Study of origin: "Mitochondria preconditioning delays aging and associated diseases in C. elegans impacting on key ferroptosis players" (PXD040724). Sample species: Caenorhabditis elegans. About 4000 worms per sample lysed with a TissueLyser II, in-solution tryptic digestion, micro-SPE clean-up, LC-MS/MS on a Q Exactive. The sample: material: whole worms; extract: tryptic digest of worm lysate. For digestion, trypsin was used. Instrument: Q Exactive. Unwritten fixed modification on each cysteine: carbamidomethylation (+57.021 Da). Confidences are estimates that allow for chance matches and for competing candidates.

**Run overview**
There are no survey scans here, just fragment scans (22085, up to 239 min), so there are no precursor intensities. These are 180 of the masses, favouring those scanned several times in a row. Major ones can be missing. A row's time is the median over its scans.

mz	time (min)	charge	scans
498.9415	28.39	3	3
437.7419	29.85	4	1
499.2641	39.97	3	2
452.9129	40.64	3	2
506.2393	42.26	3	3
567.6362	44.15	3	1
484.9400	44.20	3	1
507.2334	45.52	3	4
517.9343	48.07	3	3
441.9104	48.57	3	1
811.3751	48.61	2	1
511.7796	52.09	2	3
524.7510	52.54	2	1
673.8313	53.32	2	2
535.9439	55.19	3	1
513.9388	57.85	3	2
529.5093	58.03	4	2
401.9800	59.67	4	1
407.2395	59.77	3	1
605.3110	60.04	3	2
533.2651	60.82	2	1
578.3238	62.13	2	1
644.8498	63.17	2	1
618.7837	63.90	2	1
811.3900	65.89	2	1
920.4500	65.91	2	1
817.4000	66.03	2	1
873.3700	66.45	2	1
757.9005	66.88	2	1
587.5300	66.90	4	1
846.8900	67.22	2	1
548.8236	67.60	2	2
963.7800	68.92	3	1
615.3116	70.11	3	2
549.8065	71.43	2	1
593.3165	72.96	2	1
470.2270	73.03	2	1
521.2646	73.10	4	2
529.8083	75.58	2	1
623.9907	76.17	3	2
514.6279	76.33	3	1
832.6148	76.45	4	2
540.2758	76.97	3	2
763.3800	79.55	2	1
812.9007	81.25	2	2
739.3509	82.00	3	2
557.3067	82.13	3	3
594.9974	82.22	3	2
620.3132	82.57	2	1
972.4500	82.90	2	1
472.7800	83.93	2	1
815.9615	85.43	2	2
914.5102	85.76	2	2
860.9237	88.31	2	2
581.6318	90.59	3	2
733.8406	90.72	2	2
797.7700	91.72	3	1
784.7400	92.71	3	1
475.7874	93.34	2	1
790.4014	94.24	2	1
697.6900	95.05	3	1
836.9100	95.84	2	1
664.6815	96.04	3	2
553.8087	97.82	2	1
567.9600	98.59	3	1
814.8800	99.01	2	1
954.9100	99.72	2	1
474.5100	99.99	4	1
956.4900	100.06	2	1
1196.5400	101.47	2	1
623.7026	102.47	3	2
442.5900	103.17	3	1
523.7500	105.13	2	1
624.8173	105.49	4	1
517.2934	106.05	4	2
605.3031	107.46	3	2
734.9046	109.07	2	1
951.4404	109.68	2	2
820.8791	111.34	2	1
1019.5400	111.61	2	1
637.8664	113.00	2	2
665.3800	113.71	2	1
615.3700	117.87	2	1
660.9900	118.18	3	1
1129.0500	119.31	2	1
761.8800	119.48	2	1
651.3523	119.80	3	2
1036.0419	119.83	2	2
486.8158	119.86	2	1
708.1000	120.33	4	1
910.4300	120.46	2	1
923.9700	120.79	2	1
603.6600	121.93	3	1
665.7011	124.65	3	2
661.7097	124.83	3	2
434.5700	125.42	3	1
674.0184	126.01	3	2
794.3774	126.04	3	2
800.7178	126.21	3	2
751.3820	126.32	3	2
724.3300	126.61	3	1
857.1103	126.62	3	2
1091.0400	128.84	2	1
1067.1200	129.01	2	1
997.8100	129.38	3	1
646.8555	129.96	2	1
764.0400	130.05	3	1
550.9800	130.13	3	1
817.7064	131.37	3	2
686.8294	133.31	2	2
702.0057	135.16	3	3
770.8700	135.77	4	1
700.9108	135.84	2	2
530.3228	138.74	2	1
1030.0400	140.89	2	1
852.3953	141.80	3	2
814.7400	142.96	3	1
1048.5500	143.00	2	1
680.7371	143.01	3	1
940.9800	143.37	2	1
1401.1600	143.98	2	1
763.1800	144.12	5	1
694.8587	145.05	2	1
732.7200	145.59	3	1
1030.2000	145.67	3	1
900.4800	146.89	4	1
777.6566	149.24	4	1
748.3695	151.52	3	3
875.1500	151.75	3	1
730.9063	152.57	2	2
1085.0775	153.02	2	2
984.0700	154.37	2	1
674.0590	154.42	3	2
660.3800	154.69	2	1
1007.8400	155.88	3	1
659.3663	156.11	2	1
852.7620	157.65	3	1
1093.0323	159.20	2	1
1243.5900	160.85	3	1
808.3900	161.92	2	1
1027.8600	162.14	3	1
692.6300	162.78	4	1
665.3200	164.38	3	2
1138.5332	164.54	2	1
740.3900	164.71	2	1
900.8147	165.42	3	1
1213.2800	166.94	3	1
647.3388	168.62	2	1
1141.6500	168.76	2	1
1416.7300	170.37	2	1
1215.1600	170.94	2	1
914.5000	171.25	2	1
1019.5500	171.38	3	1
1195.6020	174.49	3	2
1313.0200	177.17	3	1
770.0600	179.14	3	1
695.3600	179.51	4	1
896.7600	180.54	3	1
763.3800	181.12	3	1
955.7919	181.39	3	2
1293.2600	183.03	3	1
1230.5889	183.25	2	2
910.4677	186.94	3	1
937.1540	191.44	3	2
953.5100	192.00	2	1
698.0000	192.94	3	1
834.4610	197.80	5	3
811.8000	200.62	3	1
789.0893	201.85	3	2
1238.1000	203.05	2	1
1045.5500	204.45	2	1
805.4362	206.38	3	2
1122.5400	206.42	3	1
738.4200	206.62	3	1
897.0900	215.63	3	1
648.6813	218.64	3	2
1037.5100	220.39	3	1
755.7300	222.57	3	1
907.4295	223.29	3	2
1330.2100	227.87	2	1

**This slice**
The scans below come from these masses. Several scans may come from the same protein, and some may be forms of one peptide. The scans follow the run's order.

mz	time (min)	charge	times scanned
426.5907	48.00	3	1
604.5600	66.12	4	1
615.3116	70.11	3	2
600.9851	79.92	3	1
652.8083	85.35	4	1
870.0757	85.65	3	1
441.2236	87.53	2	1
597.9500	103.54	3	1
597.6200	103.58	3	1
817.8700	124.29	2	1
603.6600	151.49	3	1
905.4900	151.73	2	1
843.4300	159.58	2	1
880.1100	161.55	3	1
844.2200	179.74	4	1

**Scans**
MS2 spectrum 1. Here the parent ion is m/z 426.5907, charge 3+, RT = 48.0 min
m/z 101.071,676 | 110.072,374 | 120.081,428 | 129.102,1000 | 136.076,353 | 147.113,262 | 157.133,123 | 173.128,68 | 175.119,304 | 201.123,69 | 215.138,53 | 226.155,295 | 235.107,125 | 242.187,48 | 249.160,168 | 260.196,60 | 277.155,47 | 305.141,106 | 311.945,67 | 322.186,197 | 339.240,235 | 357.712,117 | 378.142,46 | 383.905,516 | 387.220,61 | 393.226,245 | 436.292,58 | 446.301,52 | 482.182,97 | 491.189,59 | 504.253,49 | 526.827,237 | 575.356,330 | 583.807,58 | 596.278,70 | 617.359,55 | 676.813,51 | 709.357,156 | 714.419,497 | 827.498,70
What each peak is: 147.113: y1, 260.196: y2, 446.301: y4, 617.359: y6, 714.419: y7, 357.712: y7^2, 827.498: y8, 526.827: y10^2, 575.356: y11^2, 383.905: y11^3, 129.102: y1-18, 242.187: y2-18, 215.138: y4-17^2, 101.071: a2, 339.240: int(PKI), 436.292: int(PPKI)
Assignment: GAPPKIPGNSVLK (prob. 99%)

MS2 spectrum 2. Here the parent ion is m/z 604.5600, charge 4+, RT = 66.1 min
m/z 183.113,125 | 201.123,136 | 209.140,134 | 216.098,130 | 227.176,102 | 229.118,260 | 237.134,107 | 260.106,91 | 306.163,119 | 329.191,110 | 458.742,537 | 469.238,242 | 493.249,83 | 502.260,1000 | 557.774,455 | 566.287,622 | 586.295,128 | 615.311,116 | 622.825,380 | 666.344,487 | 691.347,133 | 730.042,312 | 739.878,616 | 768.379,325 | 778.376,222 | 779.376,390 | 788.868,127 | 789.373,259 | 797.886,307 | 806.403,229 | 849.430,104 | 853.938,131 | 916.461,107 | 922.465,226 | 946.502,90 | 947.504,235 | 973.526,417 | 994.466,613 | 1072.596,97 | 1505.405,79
What each peak is: 329.191: y3, 458.742: y9^2, 306.163: y9^3, 502.260: y10^2, 566.287: y11^2, 622.825: y12^2, 666.344: y13^2, 739.878: y14^2, 853.938: y16^2, 922.465: y17^2, 615.311: y17^3, 229.118: b2, 469.238: b8^2, 586.295: b10^2, 493.249: y10-18^2, 557.774: y11-17^2, 691.347: b6-18, 201.123: a2, 216.098: int(SQ)
Assignment: LDSQKHIDFSLQSPYGGGRPGR (prob. 90%)

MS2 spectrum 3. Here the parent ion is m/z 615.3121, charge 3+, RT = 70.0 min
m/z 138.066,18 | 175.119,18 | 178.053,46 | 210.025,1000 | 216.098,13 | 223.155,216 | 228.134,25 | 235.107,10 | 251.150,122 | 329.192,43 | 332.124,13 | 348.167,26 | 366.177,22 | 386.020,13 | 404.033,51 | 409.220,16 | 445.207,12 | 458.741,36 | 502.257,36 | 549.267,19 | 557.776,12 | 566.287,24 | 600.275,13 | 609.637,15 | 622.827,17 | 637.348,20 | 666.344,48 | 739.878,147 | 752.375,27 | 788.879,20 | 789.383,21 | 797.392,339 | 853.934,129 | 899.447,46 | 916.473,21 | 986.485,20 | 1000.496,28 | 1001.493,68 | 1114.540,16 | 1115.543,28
Against scan 2, the neutral mass is about 571.30 Da lighter. Recurring here: that scan's y3, y9^2, y10^2, y11^2, y12^2, y13^2, y14^2 and y16^2.
What each peak is: 175.119: y1, 329.192: y3, 916.473: y9, 458.741: y9^2, 502.257: y10^2, 566.287: y11^2, 622.827: y12^2, 666.344: y13^2, 739.878: y14^2, 797.392: y15^2, 853.934: y16^2, 251.150: b2, 366.177: b3, 600.275: b5, 899.447: y9-17, 986.485: y10-17, 1114.540: y11-17, 557.776: y11-17^2, 788.879: y15-17^2, 348.167: b3-18, 223.155: a2, 609.637: precursor-17^3, 216.098: int(QS), 235.107: int(FS), 789.383: y15-17^2 13C
Assignment: HIDFSLQSPYGGGRPGR (prob. 99%)

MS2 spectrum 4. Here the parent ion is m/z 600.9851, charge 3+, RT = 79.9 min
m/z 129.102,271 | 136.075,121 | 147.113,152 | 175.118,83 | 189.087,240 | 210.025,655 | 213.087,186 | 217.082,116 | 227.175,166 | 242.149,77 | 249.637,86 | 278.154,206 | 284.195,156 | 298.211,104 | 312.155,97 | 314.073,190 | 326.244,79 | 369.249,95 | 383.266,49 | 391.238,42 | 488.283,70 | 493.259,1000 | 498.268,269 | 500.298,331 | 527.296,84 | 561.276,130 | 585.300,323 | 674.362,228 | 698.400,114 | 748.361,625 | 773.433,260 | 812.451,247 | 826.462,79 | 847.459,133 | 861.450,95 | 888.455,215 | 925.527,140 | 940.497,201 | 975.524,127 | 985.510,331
What each peak is: 175.118: y1, 498.268: y4, 249.637: y4^2, 585.300: y5, 748.361: y6, 861.450: y7, 500.298: b4, 698.400: b6, 826.462: b7, 940.497: b8, 527.296: b9^2, 136.075: imm(Y)
Assignment: RVPFPTQNIYSPPER (prob. 99%)

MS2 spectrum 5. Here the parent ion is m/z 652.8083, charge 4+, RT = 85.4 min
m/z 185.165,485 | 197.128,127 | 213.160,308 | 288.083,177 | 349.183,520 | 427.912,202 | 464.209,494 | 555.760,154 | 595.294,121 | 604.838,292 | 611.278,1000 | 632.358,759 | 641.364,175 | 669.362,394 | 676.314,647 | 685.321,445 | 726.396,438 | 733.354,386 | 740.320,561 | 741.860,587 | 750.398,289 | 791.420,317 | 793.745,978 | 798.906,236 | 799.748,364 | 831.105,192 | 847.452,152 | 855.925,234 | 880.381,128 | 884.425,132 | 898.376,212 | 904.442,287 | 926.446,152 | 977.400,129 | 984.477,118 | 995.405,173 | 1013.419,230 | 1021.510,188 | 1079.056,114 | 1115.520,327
What each peak is: 349.183: y3, 464.209: y4, 611.278: y5, 740.320: y6, 1013.419: y9, 555.760: b9^2, 685.321: b12^2, 741.860: b13^2, 855.925: b15^2, 884.425: b16^2, 880.381: y8-18, 995.405: y9-18, 676.314: b12-18^2, 733.354: b13-17^2, 926.446: b17-17^2
Assignment: KGDQLHMHYTGTLLDGTEFDSSR (prob. 90%)

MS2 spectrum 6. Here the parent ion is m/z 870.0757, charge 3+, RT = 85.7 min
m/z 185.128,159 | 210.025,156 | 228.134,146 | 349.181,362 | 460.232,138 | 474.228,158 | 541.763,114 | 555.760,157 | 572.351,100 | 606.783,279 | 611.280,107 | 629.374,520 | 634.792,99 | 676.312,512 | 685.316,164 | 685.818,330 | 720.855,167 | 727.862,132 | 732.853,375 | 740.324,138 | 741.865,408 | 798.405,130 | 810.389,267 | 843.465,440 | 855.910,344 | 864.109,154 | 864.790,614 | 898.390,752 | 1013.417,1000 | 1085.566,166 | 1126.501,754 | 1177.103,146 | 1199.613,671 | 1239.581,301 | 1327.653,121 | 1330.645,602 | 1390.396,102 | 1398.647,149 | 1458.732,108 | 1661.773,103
Same neutral mass as scan 5, at another charge and at about the same time. Shared peaks include that scan's b9^2, b12^2, b13^2, b15^2, y3, y5, y6 and y9.
What each peak is: 349.181: y3, 611.280: y5, 740.324: y6, 898.390: y8, 1013.417: y9, 1126.501: y10, 1239.581: y11, 1661.773: y15, 810.389: b7, 474.228: b8^2, 555.760: b9^2, 634.792: b11^2, 685.316: b12^2, 741.865: b13^2, 798.405: b14^2, 855.910: b15^2, 676.312: b12-18^2, 732.853: b13-18^2
Assignment: KGDQLHMHYTGTLLDGTEFDSSR (prob. 99%)

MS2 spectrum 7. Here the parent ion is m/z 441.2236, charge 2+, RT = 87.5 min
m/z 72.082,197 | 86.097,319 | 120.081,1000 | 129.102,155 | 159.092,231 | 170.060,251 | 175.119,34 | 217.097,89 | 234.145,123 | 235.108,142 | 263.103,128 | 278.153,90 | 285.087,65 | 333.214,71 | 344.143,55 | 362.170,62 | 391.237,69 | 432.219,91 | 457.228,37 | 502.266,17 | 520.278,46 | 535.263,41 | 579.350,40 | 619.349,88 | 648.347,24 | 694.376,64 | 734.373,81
What each peak is: 278.153: y2, 391.237: y3, 520.278: y4, 619.349: y5, 734.373: y6, 263.103: b2, 362.170: b3, 129.102: y1-18, 502.266: y4-18, 235.108: a2, 432.219: precursor-18^2, 344.143: int(DVE), 457.228: int(DVEL), 72.082: imm(V), 86.097: imm(L/I), 120.081: imm(F)
Assignment: FDVELMK (prob. 99%)

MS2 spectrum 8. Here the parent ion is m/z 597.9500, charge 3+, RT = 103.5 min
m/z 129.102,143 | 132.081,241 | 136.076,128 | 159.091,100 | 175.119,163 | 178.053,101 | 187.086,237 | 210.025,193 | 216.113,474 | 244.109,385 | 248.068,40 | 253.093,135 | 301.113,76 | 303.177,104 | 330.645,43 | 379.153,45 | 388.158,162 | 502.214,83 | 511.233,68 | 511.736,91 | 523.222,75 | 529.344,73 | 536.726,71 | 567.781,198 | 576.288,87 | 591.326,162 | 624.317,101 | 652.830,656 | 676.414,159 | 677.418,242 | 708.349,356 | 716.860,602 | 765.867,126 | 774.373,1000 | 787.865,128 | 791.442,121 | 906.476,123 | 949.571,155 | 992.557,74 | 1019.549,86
What each peak is: 175.119: y1, 511.233: y8^2, 567.781: y9^2, 624.317: y10^2, 652.830: y11^2, 716.860: y12^2, 774.373: y13^2, 244.109: b2, 708.349: y12-17^2, 765.867: y13-17^2, 216.113: a2, 301.113: int(DQG), 159.091: imm(W), 511.736: y8^2 13C
Assignment: GWDQGLLNMCVGERR isolated at M+1 (prob. 99%)

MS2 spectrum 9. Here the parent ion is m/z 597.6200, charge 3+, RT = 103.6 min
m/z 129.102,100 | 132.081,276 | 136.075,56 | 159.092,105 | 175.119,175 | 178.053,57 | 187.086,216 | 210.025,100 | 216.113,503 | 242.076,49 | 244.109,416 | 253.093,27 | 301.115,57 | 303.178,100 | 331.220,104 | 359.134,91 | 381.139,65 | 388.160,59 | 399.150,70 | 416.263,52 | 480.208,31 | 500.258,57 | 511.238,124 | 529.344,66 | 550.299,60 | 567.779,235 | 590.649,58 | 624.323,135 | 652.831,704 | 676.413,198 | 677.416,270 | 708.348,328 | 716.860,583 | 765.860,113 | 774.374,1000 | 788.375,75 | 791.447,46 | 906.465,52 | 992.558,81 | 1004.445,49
What each peak is: 175.119: y1, 331.220: y2, 511.238: y8^2, 567.779: y9^2, 624.323: y10^2, 652.831: y11^2, 716.860: y12^2, 774.374: y13^2, 244.109: b2, 359.134: b3, 500.258: y4-17, 1004.445: y8-17, 708.348: y12-17^2, 765.860: y13-17^2, 216.113: a2, 301.115: int(DQG), 159.092: imm(W)
Assignment: GWDQGLLNMCVGERR (prob. 99%)
Likely interfering peptide: EADTVFLIGAR (2+, m/z 596.32): 303.178: y3, 416.263: y4, 529.344: y5, 676.413: y6

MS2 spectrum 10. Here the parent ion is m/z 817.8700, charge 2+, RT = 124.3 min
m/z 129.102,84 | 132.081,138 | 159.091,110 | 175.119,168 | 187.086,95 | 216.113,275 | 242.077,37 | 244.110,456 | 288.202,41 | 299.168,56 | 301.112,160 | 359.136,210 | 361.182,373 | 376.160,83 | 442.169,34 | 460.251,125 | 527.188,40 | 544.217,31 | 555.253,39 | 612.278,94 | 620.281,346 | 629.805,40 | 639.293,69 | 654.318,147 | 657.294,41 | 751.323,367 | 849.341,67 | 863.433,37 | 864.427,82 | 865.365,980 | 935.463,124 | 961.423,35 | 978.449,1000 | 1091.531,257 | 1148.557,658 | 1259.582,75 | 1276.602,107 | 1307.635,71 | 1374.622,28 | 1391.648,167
Against scan 9, this peptide measures about 156.11 Da lighter. Shared peaks include that scan's b2, b3 and y1.
What each peak is: 175.119: y1, 361.182: y3, 460.251: y4, 620.281: y5, 751.323: y6, 865.365: y7, 978.449: y8, 1091.531: y9, 1148.557: y10, 1276.602: y11, 1391.648: y12, 244.110: b2, 359.136: b3, 544.217: b5, 657.294: b6, 961.423: y8-17, 1259.582: y11-17, 629.805: y11-18^2, 1374.622: y12-17, 527.188: b5-17, 639.293: b6-18, 216.113: a2, 301.112: int(DQG), 159.091: imm(W)
Assignment: GWDQGLLNMCVGER (prob. 99%)

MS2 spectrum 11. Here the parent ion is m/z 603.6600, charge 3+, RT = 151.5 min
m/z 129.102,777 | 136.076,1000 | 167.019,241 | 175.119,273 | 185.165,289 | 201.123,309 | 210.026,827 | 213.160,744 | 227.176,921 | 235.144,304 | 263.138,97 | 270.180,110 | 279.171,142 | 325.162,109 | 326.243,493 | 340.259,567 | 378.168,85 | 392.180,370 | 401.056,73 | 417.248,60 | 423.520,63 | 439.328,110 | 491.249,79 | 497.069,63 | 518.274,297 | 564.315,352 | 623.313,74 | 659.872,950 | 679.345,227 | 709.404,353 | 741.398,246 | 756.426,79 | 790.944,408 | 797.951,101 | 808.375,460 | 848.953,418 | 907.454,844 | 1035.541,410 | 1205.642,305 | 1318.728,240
What each peak is: 175.119: y1, 417.248: y3, 564.315: y4, 679.345: y5, 808.375: y6, 907.454: y7, 1035.541: y8, 518.274: y8^2, 1205.642: y10, 1318.728: y11, 659.872: y11^2, 709.404: y12^2, 790.944: y13^2, 392.180: b3, 491.249: b4, 756.426: b7-18, 201.123: a2, 185.165: int(VL-28), 213.160: int(VL), 235.144: int(YV-28), 263.138: int(YV), 270.180: int(VLG), 378.168: int(DYV), 136.076: imm(Y)
Assignment: LDYVLGLKVEDFLER (prob. 90%)

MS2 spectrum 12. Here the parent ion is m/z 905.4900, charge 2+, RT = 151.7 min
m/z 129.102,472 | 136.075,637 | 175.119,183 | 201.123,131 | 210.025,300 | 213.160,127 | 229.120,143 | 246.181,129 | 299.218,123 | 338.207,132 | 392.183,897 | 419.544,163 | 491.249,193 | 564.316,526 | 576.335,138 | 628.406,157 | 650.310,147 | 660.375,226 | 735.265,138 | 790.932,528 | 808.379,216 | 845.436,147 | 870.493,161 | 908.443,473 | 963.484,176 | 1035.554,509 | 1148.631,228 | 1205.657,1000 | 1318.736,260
What each peak is: 175.119: y1, 564.316: y4, 808.379: y6, 1035.554: y8, 1148.631: y9, 1205.657: y10, 1318.736: y11, 790.932: y13^2, 229.120: b2, 392.183: b3, 491.249: b4, 201.123: a2, 213.160: int(VL), 136.075: imm(Y)
Assignment: LDYVLGLKVEDFLER isolated at M+1 (prob. 99%)

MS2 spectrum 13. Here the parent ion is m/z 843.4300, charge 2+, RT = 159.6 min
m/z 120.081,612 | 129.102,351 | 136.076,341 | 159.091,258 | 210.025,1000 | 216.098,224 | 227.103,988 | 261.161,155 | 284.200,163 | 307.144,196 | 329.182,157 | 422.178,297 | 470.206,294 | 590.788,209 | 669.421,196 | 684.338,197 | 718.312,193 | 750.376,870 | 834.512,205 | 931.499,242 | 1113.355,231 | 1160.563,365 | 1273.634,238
What each peak is: 307.144: y2, 470.206: y3, 684.338: y5, 1160.563: y9, 750.376: y12^2, 129.102: y1-18, 120.081: imm(F), 136.076: imm(Y)
Assignment: SVPELESFLTLYCK (prob. 90%)

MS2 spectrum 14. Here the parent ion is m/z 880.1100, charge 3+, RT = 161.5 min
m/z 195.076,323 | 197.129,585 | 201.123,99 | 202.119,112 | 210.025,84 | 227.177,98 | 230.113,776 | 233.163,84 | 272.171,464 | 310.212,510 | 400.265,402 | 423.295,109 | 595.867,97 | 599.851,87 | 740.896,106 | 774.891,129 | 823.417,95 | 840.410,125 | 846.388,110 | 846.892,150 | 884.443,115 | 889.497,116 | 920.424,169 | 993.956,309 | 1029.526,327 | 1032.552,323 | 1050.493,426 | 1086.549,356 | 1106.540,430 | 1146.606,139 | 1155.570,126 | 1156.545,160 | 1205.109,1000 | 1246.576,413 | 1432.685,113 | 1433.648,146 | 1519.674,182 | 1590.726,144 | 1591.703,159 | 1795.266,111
What each peak is: no assignments
Assignment: unassigned

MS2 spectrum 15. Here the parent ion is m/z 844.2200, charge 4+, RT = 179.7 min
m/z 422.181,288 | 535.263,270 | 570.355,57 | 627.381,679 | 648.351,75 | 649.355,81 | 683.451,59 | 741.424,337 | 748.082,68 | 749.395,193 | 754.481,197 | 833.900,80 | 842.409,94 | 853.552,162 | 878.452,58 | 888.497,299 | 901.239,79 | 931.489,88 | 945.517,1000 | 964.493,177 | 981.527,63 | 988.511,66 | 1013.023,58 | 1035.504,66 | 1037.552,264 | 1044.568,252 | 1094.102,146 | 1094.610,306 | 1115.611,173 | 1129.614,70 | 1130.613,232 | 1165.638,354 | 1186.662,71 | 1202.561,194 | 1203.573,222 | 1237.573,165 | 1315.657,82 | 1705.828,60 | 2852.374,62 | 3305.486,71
What each peak is: no assignments
Assignment: no reliable match

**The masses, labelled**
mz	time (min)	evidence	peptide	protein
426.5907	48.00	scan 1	GAPPKIPGNSVLK	fkb-1
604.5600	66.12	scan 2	LDSQKHIDFSLQSPYGGGRPGR	rps-9
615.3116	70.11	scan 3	HIDFSLQSPYGGGRPGR	rps-9
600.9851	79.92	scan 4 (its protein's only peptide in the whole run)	RVPFPTQNIYSPPER	C23H3.2 (rests on one peptide)
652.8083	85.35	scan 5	KGDQLHMHYTGTLLDGTEFDSSR	fkb-1
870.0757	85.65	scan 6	KGDQLHMHYTGTLLDGTEFDSSR	fkb-1
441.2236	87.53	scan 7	FDVELMK	fkb-1
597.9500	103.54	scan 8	GWDQGLLNMCVGERR isolated at M+1	fkb-1
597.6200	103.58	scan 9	GWDQGLLNMCVGERR	fkb-1
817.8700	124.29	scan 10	GWDQGLLNMCVGER	fkb-1
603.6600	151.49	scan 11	LDYVLGLKVEDFLER	rps-9
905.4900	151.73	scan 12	LDYVLGLKVEDFLER isolated at M+1	rps-9
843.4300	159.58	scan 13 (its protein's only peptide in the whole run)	SVPELESFLTLYCK	tbc-1 (rests on one peptide)
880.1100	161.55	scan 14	not assigned	-
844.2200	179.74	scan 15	not assigned	-

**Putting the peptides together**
- Scans 1, 5, 6, 7, 8, 9 and 10: 5 peptides of peptidylprolyl isomerase (fkb-1, Q20107). These scans cover residues 44-66, 84-98 and 112-131 of its 139 residues.
- Scans 2, 3, 11 and 12: 3 peptides of Small ribosomal subunit protein uS4 (rps-9, Q20228). These scans cover residues 93-107 and 150-171 of its 189 residues.